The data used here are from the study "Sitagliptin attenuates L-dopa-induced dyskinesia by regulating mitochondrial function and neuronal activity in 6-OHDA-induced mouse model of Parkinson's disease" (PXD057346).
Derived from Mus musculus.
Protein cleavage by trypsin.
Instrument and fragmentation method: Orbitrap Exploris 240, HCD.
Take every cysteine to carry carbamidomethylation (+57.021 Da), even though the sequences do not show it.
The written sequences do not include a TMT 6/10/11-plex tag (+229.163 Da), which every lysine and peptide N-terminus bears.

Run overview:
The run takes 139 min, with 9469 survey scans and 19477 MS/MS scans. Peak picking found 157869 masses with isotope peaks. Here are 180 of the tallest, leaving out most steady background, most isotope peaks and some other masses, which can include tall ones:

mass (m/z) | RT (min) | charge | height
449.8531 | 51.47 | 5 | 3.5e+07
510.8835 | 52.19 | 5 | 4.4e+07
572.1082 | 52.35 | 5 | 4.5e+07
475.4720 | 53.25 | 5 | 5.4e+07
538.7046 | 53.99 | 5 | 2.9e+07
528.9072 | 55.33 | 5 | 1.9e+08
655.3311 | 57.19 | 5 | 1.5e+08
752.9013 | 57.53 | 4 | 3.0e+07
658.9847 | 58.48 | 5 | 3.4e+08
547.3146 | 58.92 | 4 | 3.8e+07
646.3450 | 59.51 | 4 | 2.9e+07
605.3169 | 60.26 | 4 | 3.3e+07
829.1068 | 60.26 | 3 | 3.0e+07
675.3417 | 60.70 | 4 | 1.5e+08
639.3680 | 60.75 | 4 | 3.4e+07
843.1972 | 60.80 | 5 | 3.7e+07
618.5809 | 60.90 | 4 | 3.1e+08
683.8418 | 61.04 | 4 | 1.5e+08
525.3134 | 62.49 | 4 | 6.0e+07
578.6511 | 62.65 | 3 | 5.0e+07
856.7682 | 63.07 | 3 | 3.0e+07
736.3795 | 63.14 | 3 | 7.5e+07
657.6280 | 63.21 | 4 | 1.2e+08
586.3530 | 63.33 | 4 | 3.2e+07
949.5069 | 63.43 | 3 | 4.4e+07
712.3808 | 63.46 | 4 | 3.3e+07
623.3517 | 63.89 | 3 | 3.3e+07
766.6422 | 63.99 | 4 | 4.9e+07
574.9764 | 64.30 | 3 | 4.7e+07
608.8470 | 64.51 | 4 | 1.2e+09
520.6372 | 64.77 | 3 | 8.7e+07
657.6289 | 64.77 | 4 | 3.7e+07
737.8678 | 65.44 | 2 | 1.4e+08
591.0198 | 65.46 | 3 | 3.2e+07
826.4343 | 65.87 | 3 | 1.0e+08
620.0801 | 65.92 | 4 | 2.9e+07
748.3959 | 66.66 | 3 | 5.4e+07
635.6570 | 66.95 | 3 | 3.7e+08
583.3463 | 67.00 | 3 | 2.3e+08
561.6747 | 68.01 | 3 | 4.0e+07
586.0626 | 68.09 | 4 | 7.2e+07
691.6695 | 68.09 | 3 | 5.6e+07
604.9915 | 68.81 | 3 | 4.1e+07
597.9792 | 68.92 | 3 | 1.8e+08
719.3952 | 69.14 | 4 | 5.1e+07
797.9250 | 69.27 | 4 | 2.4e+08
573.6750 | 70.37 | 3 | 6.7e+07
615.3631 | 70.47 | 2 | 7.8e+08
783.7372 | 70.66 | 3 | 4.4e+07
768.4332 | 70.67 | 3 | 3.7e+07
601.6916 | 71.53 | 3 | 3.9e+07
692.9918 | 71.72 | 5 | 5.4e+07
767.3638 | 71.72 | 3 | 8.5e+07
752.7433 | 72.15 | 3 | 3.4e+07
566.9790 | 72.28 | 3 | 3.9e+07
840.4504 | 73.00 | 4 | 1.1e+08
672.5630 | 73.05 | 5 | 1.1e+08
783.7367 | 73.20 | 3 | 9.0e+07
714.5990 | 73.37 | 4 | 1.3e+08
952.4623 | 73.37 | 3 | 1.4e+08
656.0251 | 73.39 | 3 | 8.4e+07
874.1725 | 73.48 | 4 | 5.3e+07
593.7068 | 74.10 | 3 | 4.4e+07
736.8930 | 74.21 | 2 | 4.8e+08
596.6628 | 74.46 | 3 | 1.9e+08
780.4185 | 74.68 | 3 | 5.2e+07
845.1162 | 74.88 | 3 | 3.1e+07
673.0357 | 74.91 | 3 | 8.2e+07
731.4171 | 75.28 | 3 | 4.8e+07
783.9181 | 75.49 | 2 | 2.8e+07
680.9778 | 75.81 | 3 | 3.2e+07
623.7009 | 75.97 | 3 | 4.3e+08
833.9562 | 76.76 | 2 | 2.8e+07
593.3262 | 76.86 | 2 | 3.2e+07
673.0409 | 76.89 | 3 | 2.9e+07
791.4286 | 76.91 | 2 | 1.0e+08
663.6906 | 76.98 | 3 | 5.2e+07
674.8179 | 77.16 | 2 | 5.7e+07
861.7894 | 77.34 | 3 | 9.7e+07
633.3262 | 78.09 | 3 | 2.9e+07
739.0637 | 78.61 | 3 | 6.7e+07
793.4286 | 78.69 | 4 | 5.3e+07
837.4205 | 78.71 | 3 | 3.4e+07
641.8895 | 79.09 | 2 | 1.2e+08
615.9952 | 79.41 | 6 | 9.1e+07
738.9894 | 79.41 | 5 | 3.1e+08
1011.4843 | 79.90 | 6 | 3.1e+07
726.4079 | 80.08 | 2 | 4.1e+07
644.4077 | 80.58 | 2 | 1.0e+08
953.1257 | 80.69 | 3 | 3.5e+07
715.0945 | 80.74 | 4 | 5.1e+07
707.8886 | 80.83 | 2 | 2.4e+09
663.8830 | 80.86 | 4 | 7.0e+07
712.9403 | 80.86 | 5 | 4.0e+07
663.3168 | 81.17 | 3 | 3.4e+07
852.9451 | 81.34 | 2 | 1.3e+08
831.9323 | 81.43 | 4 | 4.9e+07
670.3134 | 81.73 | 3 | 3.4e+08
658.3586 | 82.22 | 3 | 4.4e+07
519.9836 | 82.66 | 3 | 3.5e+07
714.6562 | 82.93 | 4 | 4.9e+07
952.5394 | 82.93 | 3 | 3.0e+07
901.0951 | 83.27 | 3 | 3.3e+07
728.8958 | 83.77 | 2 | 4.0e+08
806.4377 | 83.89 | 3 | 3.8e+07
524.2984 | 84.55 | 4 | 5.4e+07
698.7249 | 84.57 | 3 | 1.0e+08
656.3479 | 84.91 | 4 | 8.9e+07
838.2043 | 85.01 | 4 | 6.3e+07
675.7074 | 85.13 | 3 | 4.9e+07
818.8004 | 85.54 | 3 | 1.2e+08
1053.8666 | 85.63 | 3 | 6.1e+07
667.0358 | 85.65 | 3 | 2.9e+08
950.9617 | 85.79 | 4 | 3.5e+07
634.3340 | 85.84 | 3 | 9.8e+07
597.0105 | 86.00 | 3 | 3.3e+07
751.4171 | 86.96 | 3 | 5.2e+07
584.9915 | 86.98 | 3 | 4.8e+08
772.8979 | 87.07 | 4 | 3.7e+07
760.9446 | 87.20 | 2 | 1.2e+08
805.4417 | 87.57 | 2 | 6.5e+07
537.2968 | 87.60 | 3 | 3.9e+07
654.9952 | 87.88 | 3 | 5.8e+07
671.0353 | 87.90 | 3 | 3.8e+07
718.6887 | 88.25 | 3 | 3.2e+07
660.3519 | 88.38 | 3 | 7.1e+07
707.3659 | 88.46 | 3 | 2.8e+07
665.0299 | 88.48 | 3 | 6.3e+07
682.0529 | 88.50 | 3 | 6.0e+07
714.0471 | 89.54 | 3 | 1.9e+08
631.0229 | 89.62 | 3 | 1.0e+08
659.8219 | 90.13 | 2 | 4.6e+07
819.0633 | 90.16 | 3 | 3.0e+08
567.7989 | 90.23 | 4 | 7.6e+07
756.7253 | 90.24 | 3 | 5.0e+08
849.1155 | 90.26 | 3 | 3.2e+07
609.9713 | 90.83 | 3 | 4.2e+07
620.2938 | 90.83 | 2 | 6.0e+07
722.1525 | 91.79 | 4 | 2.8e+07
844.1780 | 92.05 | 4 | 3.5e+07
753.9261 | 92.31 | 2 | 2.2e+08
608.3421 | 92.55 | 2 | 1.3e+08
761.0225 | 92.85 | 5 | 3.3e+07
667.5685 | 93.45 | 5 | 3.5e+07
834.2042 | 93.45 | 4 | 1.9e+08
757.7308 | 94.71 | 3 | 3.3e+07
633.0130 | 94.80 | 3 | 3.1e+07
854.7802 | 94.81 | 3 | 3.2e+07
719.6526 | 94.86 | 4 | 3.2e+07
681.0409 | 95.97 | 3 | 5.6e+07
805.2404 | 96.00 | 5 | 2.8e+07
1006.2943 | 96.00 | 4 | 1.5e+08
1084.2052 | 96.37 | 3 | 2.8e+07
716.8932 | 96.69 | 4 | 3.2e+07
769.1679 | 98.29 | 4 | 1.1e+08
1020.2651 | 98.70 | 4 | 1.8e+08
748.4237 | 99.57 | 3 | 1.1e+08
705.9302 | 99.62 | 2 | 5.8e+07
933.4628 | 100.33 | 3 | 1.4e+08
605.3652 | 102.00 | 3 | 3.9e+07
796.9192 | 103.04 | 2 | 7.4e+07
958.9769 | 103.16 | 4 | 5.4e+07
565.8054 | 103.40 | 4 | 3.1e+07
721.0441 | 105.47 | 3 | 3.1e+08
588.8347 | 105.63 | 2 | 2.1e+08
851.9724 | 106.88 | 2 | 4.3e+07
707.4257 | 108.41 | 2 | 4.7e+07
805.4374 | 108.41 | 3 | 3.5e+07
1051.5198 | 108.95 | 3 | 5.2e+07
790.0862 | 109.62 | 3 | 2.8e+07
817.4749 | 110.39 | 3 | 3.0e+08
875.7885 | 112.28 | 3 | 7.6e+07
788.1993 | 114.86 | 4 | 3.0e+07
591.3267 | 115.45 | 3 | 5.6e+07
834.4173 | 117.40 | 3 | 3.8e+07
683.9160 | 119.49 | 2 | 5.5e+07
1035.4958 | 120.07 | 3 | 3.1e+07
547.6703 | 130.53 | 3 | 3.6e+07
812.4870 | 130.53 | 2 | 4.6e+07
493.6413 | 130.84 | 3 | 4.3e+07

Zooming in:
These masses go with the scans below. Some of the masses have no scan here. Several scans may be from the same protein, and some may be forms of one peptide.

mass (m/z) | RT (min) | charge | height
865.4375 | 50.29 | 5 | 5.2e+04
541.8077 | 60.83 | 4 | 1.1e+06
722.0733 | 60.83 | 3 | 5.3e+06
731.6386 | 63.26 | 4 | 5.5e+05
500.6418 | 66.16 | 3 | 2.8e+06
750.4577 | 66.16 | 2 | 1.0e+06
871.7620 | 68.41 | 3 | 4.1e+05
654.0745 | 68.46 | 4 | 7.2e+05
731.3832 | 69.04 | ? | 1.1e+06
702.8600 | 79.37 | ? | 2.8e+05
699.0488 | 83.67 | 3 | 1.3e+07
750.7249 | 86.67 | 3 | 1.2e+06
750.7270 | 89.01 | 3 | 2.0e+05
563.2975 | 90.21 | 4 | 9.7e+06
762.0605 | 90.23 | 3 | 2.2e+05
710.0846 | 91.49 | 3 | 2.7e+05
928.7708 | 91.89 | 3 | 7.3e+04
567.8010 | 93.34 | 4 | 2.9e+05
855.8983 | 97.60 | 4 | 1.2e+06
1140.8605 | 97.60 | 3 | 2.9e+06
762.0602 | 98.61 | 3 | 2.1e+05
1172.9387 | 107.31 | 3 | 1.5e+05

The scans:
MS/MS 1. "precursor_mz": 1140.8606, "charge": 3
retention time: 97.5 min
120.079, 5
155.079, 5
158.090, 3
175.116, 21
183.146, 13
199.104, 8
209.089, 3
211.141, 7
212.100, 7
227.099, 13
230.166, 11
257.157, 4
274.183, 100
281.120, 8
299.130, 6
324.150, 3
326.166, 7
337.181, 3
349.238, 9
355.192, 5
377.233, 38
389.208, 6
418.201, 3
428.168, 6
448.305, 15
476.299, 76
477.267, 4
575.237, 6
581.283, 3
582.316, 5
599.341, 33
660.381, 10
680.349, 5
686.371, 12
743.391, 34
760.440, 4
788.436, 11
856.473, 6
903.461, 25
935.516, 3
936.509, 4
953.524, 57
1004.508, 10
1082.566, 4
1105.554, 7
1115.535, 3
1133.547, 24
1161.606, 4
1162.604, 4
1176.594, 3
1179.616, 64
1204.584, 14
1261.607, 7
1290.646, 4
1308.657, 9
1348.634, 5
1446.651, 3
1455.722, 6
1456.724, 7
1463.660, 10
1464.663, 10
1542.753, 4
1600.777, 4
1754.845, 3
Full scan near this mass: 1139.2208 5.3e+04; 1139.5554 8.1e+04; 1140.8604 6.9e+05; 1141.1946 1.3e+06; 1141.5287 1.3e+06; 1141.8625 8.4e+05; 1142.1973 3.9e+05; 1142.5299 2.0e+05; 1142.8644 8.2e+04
Plausible peptides: {"FVPSQDTEAGSDM(ox)GPGGSFEPEPLGSPLDVR": 0.99}
What each peak is:
y2 274.18
b2 476.30
y11 1179.62
y9 953.52
b1 377.23
y7 743.39
y5 599.34
b6 903.46
b8 1133.55
y1 175.12
a2 448.31
b9 1204.58
internal EP 227.10
internal PL-CO 183.15
y6 686.37
tag ion 230.17
b5 788.44
b12 M+1 1464.66
b12 1463.66
b7 1004.51
b4 660.38
y12 1308.66
a1 349.24
internal EP-CO 199.10
a8 1105.55
internal PLD 326.17
y13 M+1 1456.72
b10 1261.61
internal PL 211.14
internal GPG 212.10
y13 1455.72
internal PSQD 428.17
internal PGGSFE 575.24
y3 389.21
y8 856.47
internal PGGS 299.13
internal GP 155.08
y5-NH3 582.32
internal PLGS 355.19
b11 1348.63
F immonium 120.08
y14 1542.75
y12-H2O 1290.65
y11-H2O M+1 1162.60
y2-NH3 257.16
y11-H2O 1161.61
y9++ 477.27
y10 1082.57
a5 760.44
y9-H2O 935.52
b8-H2O 1115.54
internal PEPLGS 581.28
internal PEP 324.15
y1-NH3 158.09
internal EP-H2O 209.09
a9 1176.59

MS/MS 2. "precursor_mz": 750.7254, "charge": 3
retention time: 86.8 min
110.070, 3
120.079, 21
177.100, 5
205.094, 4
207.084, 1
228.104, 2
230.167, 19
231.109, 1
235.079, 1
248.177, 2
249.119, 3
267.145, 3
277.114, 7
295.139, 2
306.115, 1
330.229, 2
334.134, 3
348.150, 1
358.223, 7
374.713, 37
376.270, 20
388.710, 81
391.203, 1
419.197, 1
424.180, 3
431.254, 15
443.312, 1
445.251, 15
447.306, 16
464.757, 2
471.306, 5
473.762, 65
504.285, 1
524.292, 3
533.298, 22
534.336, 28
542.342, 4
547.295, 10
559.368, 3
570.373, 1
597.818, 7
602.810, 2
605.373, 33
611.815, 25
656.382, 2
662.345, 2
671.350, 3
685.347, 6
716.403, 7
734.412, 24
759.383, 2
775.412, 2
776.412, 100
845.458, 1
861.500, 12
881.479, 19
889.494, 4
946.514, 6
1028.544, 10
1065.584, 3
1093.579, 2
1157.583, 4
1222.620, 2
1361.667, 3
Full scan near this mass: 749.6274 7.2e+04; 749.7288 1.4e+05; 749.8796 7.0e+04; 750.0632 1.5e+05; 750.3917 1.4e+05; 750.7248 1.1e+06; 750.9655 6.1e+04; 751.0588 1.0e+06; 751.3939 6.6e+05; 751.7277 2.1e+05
Plausible peptides: {"QLAD(-h2o)HLGFEFFEASAK": 0.90}
What each peak is:
b5 776.41
b5++ 388.71
b7++ 473.76
y4 605.37
y3 534.34
b9++ 611.82
y5 734.41
F immonium 120.08
y1 376.27
y6 881.48
tag ion 230.17
y2 447.31
b6++ 445.25
a6 861.50
b8++ 547.30
y7 1028.54
b1 358.22
internal FE 277.11
y5-H2O 716.40
b7 946.51
b10++ 685.35
b2 471.31
internal GF-CO 177.10
y8 1157.58
b6 889.49
internal GF 205.09
b3 542.34
internal FF-CO 267.15
H immonium 110.07
internal FE-CO 249.12
a8 1065.58
internal FEF 424.18
y10 1361.67
internal GFE 334.13
b9-H2O++ 602.81
b8 1093.58
b7-H2O++ 464.76
b9 1222.62
b5-NH3 759.38
a1 330.23
internal FF 295.14
internal AD(-h2o)H 306.12
internal LAD(-h2o)H 419.20
internal D(-h2o)H-CO 207.08
internal D(-h2o)H 235.08
a2 443.31
internal FEA 348.15

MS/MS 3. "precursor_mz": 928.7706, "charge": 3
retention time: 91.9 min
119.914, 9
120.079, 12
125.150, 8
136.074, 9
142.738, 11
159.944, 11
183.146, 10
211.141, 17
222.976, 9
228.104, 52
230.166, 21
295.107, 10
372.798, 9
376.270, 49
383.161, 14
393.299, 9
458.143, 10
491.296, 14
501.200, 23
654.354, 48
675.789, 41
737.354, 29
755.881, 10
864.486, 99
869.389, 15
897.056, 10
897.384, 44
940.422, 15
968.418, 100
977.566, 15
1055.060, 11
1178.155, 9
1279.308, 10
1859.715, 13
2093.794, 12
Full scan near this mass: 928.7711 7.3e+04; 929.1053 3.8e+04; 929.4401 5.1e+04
Plausible peptides: {"YQTDCAPNNGYFM(ox)IPLYDK": 0.90}
What each peak is:
b6 968.42
y5 864.49
y1 376.27
y3 654.35
b5 897.38
b4 737.35
tag ion 230.17
internal IP 211.14
a6 940.42
a5 869.39
y6 977.57
y2 491.30
internal PNNG 383.16
F immonium 120.08
internal IP-CO 183.15
internal FM(ox) 295.11
Y immonium 136.07

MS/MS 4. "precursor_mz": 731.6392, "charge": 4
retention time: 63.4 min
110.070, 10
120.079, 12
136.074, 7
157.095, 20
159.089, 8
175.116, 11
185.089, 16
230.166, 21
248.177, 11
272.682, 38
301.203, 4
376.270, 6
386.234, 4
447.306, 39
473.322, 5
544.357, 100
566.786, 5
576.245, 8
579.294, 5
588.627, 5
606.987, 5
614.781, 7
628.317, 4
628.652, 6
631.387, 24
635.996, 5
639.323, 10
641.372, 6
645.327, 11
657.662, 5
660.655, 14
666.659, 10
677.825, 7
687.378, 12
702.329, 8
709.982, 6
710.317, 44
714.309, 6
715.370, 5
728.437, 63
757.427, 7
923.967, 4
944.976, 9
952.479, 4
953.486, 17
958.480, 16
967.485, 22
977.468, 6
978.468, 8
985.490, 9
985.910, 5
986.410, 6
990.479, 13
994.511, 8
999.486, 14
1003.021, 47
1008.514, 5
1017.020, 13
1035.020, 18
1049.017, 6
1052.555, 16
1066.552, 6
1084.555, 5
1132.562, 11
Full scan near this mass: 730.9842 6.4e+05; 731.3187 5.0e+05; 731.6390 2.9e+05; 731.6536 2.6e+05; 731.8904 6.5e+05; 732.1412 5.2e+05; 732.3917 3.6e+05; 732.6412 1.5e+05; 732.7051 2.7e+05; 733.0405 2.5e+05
Plausible peptides: none found

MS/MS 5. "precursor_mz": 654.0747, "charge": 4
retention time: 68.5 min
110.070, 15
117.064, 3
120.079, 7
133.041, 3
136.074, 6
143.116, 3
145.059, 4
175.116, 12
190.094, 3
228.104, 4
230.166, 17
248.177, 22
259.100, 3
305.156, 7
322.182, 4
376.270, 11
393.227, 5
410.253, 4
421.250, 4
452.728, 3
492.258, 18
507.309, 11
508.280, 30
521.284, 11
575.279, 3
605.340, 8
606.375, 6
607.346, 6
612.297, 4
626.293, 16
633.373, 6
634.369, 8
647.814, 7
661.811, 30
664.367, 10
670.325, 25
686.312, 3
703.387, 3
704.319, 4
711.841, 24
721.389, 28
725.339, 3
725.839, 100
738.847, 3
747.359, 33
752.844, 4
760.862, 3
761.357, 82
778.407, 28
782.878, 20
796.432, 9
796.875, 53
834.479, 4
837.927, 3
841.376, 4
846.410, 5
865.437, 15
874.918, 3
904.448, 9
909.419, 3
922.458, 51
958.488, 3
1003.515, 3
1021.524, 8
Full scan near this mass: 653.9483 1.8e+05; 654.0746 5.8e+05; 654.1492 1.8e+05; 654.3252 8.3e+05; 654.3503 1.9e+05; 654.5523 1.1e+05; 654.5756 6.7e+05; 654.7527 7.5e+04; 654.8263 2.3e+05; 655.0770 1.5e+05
Plausible peptides: {"FDLCGSRGEAQAAVGSGGGVSVFR": 0.99}
What each peak is:
b11++ 725.84
b12++ 761.36
b13++ 796.88
y10 922.46
b4-H2O 747.36
b10++ 661.81
y4 508.28
y7 721.39
y8 778.41
b2 492.26
tag ion 230.17
b9++ 626.29
y9 865.44
y1 175.12
y6 664.37
y10-H2O 904.45
y11 1021.52
b3 605.34
y2-NH3 305.16
F immonium 120.08
y5 607.35
b14++ 846.41
y2 322.18
b12-NH3++ 752.84
y3 421.25
internal GS 145.06
C(cam) immonium 133.04
y10-H2O++ 452.73
internal GSGG 259.10
b6 909.42
y11-H2O 1003.52
b15++ 874.92
internal GS-CO 117.06

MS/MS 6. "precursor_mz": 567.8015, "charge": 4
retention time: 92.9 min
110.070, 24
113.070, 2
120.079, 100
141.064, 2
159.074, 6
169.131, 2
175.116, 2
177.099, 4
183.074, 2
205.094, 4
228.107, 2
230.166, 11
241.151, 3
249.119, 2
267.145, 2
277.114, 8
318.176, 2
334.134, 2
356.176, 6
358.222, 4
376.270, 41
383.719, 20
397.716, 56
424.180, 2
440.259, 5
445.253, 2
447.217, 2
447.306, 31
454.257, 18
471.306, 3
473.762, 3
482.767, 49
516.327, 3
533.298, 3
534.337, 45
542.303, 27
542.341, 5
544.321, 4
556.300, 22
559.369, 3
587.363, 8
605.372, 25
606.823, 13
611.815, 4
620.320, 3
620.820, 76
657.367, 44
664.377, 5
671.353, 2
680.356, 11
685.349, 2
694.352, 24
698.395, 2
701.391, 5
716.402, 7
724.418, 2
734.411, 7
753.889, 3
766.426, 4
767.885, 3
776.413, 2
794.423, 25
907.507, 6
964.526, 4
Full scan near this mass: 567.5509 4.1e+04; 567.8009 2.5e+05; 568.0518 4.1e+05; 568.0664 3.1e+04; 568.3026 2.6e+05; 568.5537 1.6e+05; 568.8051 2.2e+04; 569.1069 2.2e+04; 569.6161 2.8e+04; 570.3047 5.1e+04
Compared with scan 2, this peptide measures about 18.02 Da heavier. Shared peaks include that scan's b1, b2, b3, y1, y2, y3, y4 and y5. Moved by the same mass, divided by the ion's charge: scan 2's b5 to 794.42, b5++ to 397.72, b6 to 907.51, b6++ to 454.26, b7 to 964.53.
Plausible peptides: {"QLADHLGFEFFEASAK": 0.99}
What each peak is:
F immonium 120.08
b9++ 620.82
b5++ 397.72
b7++ 482.77
y3 534.34
b4 657.37
y1 376.27
y2 447.31
b5 794.42
y4 605.37
H immonium 110.07
b10++ 694.35
b8++ 556.30
b6++ 454.26
tag ion 230.17
internal FE 277.11
y4-H2O 587.36
y5-H2O 716.40
y5 734.41
b6 907.51
internal AS 159.07
b3 542.34
b7 964.53
internal GF-CO 177.10
internal GF 205.09
b9-H2O++ 611.82
a5 766.43
b1 358.22
b7-H2O++ 473.76
b11++ 767.89
b2 471.31
y3-H2O 516.33
b5-H2O 776.41
internal GFE 334.13
internal FE-CO 249.12
internal FEF 424.18
b10-H2O++ 685.35
internal AS-H2O 141.06
internal LGF 318.18
internal LGFE 447.22
b6-H2O++ 445.25

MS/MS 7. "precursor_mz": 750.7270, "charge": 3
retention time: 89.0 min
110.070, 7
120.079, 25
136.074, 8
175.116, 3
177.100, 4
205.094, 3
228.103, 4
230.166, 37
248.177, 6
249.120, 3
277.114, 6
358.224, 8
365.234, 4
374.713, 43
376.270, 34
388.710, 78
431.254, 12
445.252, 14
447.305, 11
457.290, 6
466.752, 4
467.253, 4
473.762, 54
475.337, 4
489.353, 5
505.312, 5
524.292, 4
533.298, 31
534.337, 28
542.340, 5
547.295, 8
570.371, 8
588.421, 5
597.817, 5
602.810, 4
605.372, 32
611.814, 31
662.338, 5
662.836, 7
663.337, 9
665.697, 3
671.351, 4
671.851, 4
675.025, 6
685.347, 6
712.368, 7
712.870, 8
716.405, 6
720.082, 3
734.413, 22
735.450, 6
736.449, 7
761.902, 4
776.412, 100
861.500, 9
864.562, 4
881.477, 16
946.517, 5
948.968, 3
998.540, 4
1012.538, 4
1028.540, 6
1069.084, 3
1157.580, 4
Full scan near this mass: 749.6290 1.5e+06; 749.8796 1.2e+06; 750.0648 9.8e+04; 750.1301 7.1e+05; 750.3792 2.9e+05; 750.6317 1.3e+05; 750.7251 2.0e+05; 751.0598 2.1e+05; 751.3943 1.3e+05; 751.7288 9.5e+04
Same precursor as scan 2, but 2 min later. Shared peaks include scan 2's y1, y2, y3, y4, y5, y6, y7 and y8.
Plausible peptides: {"QLAD(-h2o)HLGFEFFEASAK": 0.90}
What each peak is:
b5 776.41
b5++ 388.71
b7++ 473.76
tag ion 230.17
y1 376.27
y4 605.37
b9++ 611.81
y3 534.34
F immonium 120.08
y5 734.41
y6 881.48
b6++ 445.25
y2 447.31
b8++ 547.30
b1 358.22
H immonium 110.07
y7 1028.54
internal FE 277.11
b10++ 685.35
y5-H2O 716.41
b7 946.52
b3 542.34
internal GF-CO 177.10
b9-H2O++ 602.81
y8 1157.58
internal GF 205.09
internal FE-CO 249.12

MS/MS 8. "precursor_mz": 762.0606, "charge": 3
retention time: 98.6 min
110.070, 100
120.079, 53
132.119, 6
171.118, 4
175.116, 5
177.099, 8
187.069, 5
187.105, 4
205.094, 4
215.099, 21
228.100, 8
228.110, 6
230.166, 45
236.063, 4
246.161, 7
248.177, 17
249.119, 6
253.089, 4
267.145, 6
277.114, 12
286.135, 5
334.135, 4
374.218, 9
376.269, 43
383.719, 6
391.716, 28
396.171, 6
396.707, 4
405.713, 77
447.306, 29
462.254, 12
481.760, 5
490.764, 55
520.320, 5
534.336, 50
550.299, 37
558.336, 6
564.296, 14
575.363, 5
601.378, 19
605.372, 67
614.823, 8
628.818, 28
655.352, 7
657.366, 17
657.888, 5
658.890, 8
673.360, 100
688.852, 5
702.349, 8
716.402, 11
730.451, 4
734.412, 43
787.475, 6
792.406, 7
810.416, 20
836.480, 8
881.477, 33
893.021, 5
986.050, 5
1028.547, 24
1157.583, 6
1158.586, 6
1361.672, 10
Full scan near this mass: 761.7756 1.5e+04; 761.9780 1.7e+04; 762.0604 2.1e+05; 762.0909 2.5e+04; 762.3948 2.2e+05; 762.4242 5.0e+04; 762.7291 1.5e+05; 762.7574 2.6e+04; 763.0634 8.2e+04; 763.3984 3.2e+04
Plausible peptides: not identified

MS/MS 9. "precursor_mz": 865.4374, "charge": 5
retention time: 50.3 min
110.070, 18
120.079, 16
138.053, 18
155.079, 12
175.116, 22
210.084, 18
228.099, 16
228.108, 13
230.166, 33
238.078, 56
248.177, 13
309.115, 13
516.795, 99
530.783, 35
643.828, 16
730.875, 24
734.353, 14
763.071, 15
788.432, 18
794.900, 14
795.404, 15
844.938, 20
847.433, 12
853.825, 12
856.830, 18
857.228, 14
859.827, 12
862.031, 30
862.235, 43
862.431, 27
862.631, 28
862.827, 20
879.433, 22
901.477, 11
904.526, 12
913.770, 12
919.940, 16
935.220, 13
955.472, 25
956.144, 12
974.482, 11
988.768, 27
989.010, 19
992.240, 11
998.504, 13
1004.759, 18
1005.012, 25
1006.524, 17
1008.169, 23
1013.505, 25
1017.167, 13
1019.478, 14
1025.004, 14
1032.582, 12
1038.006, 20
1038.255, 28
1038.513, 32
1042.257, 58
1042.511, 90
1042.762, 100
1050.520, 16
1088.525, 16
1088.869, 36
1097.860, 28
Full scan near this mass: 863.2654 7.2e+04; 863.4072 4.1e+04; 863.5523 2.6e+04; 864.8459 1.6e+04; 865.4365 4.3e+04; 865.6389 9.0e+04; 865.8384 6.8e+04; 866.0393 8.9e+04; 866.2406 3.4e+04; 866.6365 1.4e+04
Plausible peptides: {"ENNFIGRPEGPGPGGEAERETVLVQGQQDGAVSKGER": 0.90}
What each peak is:
y8++ 516.80
precursor-NH3^5 M+1 862.24
b7++ 530.78
tag ion 230.17
precursor-NH3^5 862.03
precursor-NH3^5 M+3 862.63
b29+++ 1097.86
precursor-NH3^5 M+2 862.43
y12++ 730.88
b23+++ 879.43
y1 175.12
y5-NH3 788.43
F immonium 120.08
b9++ 643.83
b19-H2O++ 1088.53
y13++ M+1 795.40
y13++ 794.90
b4 734.35
b18++ 1019.48
y6 904.53
b5 847.43
y8 1032.58

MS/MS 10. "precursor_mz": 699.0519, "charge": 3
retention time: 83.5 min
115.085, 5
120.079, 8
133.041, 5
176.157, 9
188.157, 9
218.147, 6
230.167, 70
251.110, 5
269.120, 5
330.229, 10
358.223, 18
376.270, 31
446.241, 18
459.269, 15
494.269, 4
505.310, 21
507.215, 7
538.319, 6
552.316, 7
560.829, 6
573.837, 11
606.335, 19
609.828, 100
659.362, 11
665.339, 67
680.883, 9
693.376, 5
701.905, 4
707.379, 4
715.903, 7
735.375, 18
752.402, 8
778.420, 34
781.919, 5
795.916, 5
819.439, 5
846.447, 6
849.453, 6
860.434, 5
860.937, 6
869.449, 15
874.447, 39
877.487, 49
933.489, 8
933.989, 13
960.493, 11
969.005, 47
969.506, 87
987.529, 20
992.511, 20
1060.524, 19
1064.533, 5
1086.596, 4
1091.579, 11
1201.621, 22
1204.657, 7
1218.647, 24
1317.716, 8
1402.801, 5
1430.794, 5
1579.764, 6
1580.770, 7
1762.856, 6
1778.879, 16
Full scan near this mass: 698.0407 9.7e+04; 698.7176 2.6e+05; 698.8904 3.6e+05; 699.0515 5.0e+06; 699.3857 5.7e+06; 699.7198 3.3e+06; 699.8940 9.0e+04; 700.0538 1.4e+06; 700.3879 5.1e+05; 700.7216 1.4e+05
Plausible peptides: {"QTFERLVDVICEK": 0.99}
What each peak is:
b8++ 609.83
tag ion 230.17
y3 665.34
y5 877.49
b5-NH3 874.45
y4 778.42
y1 376.27
b8 1218.65
b8-NH3 1201.62
y2 505.31
b6-NH3 987.53
y6 992.51
b3 606.34
b4 735.38
b1 358.22
b5++ 446.24
b2 459.27
b9++ 659.36
y7 1091.58
a1 330.23
y9++ 680.88
b9 1317.72
F immonium 120.08
b7++ 552.32
b10++ 715.90
y8 1204.66
b12++ M+1 860.94
precursor-NH3+++ 693.38
b11++ 795.92
a10 1402.80
b12++ 860.43
C(cam) immonium 133.04
b10 1430.79
b6-NH3++ 494.27
a4 707.38
b7-NH3 1086.60

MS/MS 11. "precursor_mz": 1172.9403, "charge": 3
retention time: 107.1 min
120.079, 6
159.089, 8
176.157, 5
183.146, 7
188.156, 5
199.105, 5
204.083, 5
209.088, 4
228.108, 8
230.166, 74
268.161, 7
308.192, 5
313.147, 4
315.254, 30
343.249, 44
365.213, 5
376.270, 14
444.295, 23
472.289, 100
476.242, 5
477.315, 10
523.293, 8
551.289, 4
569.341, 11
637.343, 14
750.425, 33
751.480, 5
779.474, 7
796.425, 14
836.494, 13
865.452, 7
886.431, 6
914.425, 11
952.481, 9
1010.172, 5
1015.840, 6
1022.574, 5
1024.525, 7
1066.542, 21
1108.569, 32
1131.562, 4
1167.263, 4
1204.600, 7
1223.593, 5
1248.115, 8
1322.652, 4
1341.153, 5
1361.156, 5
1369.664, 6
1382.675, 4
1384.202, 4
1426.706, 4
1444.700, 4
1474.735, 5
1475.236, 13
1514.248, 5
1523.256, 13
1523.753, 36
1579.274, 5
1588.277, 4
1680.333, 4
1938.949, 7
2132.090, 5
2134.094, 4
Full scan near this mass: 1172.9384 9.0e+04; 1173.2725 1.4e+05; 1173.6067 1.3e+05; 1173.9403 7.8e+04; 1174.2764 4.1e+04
Plausible peptides: {"IEPPLGWSFEPTNVELRVDGVSDICTK": 0.99}
What each peak is:
b2 472.29
tag ion 230.17
b1 343.25
y25++ M+1 1523.75
y4 750.43
y8 1108.57
a1 315.25
a2 444.30
y17++ 1066.54
y1 376.27
y12++ 796.43
y3 637.34
y24++ M+1 1475.24
b6 836.49
y25++ 1523.26
b3 569.34
y2 477.32
y6 952.48
W immonium 159.09
y20++ 1248.12
b5 779.47
y5 865.45
y19++ 1204.60
internal PLG 268.16
F immonium 120.08
y22++ 1369.66
y25+++ 1015.84
y21++ 1341.15
y9 1223.59
a5 751.48
b7 1022.57
internal PPL 308.19
y22-NH3++ 1361.16
internal PPLG 365.21
y17 2132.09
y26-NH3++ 1579.27
y25-H2O++ 1514.25
internal PT 199.11
y24++ 1474.74
internal PTN 313.15
precursor-NH3+++ 1167.26
internal PPLGW 551.29
y10 1322.65

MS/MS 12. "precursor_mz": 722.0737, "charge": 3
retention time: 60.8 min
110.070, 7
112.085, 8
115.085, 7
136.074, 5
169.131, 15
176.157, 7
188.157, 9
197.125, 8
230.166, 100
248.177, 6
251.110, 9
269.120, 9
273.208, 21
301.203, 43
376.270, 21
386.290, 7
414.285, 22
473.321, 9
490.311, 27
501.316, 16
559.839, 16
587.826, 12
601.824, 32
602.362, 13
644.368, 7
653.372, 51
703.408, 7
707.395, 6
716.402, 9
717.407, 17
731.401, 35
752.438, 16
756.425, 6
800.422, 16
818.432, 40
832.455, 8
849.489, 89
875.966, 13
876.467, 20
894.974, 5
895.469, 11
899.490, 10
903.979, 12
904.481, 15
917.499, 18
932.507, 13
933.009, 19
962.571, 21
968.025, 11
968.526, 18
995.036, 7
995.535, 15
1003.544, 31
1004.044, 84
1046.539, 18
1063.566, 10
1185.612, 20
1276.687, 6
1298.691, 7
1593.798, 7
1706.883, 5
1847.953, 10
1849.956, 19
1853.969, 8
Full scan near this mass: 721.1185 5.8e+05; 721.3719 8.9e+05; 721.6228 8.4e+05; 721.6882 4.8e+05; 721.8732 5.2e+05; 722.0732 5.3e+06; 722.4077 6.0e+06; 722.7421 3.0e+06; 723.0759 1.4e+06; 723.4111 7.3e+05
Plausible peptides: {"ALSTESVERLPVYNK": 0.99}
What each peak is:
tag ion 230.17
y5 849.49
y3 653.37
b1 301.20
b6 818.43
b5 731.40
b9++ 601.82
y2 490.31
b2 414.29
y1 376.27
a1 273.21
y6 962.57
b9-NH3 1185.61
y13++ M+1 876.47
y14++ M+1 933.01
b7 917.50
b8 1046.54
y10++ 717.41
b6-H2O 800.42
b3 501.32
y4 752.44
y7++ 559.84
internal PV-CO 169.13
b4 602.36
y14++ 932.51
y13++ 875.97
b7-H2O 899.49
a3 473.32
precursor-NH3+++ 716.40
internal PV 197.13
R-NH3 immonium 112.09
y12++ 832.46
a2 386.29
b10-NH3 1298.69
a5 703.41
b12++ 756.43
Y immonium 136.07
b14++ 894.97

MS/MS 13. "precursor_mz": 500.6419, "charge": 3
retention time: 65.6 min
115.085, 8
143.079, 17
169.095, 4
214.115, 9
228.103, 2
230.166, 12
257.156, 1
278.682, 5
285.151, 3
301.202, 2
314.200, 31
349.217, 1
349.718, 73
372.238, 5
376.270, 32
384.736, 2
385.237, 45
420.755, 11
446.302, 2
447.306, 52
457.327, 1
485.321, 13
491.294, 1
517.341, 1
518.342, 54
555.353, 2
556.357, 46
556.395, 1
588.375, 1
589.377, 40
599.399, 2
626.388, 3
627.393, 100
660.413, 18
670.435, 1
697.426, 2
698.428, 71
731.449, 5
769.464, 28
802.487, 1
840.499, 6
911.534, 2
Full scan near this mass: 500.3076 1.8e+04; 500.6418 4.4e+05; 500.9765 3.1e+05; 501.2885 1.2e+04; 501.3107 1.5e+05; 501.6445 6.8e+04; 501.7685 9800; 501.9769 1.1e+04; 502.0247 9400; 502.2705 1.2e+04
Plausible peptides: {"AAIAAAAAAAAAK": 0.99}
What each peak is:
b5 627.39
b6 698.43
y3 518.34
y2 447.31
b4 556.36
y4 589.38
y1 376.27
b7 769.46
y5 660.41
internal AA 143.08
b3 485.32
tag ion 230.17
internal AAA 214.12
internal AA-CO 115.09
b8 840.50
y6 731.45
b2 372.24
internal AAAA 285.15
b1 301.20
a5 599.40
b9 911.53
a6 670.44
y7 802.49
a3 457.33

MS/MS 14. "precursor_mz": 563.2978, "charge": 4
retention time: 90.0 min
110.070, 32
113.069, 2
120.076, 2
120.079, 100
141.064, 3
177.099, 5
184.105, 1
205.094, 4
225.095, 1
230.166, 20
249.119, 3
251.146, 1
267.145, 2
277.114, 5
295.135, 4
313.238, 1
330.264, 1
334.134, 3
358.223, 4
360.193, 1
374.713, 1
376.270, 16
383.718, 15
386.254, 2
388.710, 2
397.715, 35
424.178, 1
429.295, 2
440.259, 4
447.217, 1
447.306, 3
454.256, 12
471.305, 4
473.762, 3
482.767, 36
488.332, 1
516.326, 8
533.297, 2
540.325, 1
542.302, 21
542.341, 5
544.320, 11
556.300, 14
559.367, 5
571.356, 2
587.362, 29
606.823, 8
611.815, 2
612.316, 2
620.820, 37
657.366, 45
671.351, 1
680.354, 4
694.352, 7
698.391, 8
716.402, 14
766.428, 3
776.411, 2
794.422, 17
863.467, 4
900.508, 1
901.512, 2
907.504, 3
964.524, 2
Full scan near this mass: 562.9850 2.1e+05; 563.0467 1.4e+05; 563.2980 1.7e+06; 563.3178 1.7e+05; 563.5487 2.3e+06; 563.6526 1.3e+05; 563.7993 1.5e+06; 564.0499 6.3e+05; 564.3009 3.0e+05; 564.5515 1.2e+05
The same neutral mass as scan 7, in a different charge state. A modification may sit on another residue here, which would move the fragments between the two sites. The peaks in common include scan 7's b1, b3, y1 and y2.
Plausible peptides: {"QLADHLGFEFFEAS(-h2o)AK": 0.90}
What each peak is:
F immonium 120.08
b4 657.37
b9++ 620.82
b7++ 482.77
b5++ 397.72
H immonium 110.07
y4 587.36
tag ion 230.17
b5 794.42
y1 376.27
b8++ 556.30
y5 716.40
b6++ 454.26
y5-H2O 698.39
y3 516.33
b10++ 694.35
internal FE 277.11
internal GF-CO 177.10
b3 542.34
internal GF 205.09
b1 358.22
y6 863.47
b2 471.31
internal AS(-h2o) 141.06
a5 766.43
b7-H2O++ 473.76
internal FE-CO 249.12
b6 907.50
internal GFE 334.13
y2 447.31
b5-H2O++ 388.71
b5-H2O 776.41
b9-H2O++ M+1 612.32
b9-H2O++ 611.82
b7 964.52
y2-H2O 429.30
internal AS(-h2o)-CO 113.07
internal FEF 424.18
internal LGFE 447.22
internal HL 251.15

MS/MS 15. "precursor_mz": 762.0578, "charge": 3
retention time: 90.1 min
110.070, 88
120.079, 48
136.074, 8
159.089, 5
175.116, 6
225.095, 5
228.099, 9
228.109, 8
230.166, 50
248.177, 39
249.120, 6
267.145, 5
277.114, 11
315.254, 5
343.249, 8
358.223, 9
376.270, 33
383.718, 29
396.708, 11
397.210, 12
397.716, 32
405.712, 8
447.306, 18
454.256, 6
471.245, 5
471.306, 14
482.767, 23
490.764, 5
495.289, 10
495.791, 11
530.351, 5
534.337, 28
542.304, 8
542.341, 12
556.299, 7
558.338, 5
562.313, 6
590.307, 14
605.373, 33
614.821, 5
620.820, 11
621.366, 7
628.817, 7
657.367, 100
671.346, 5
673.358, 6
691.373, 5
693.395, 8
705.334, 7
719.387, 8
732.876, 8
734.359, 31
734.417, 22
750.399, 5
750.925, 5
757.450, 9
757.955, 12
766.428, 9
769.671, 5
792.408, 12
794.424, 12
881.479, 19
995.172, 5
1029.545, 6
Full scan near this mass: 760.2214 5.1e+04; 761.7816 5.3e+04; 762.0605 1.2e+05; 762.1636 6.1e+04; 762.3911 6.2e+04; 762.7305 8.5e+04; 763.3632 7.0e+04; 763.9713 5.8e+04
Plausible peptides: no confident match

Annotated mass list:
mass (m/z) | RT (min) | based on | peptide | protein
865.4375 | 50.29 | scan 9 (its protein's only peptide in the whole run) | ENNFIGRPEGPGPGGEAERETVLVQGQQDGAVSKGER | Rfx5 (rests on one peptide)
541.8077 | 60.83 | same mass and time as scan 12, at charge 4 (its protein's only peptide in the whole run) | ALSTESVERLPVYNK | Pdk1 (rests on one peptide)
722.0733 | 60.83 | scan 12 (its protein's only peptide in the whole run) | ALSTESVERLPVYNK | Pdk1 (rests on one peptide)
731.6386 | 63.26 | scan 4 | unlabelled | -
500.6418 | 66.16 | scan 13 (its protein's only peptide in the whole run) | AAIAAAAAAAAAK | Rpl14 (rests on one peptide)
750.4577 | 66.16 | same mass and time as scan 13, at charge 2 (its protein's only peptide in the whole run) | AAIAAAAAAAAAK | Rpl14 (rests on one peptide)
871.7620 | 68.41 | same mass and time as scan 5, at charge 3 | FDLCGSRGEAQAAVGSGGGVSVFR | Kbtbd11
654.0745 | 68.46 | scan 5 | FDLCGSRGEAQAAVGSGGGVSVFR | Kbtbd11
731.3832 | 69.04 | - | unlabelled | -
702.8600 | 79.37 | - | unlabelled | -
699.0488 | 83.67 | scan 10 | QTFERLVDVICEK | Rab3a
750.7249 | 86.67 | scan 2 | QLAD(-h2o)HLGFEFFEASAK | Rab3a
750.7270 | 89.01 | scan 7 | QLAD(-h2o)HLGFEFFEASAK | Rab3a
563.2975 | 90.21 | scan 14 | QLADHLGFEFFEAS(-h2o)AK | Rab3a
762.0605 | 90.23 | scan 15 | unlabelled | -
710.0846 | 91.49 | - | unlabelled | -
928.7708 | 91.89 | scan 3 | YQTDCAPNNGYFM(ox)IPLYDK | Nomo1
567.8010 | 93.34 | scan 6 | QLADHLGFEFFEASAK | Rab3a
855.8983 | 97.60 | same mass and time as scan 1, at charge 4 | FVPSQDTEAGSDM(ox)GPGGSFEPEPLGSPLDVR | Kbtbd11
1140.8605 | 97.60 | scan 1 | FVPSQDTEAGSDM(ox)GPGGSFEPEPLGSPLDVR | Kbtbd11
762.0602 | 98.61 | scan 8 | unlabelled | -
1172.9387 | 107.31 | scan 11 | IEPPLGWSFEPTNVELRVDGVSDICTK | Nomo1

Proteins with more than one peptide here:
- Scans 1 and 5: 2 peptides of Kelch repeat and BTB domain-containing protein 11 (Kbtbd11, Q8BNW9). These scans cover residues 511-534 and 581-611 of its 633 residues.
- Scans 2, 6, 7, 10 and 14: 2 peptides of Ras-related protein Rab-3A (Rab3a, P63011). These scans cover residues 152-167 and 174-186 of its 220 residues.
- Scans 3 and 11: 2 peptides of BOS complex subunit NOMO1 (Nomo1, Q6GQT9). These scans cover residues 59-77 and 84-110 of its 1214 residues.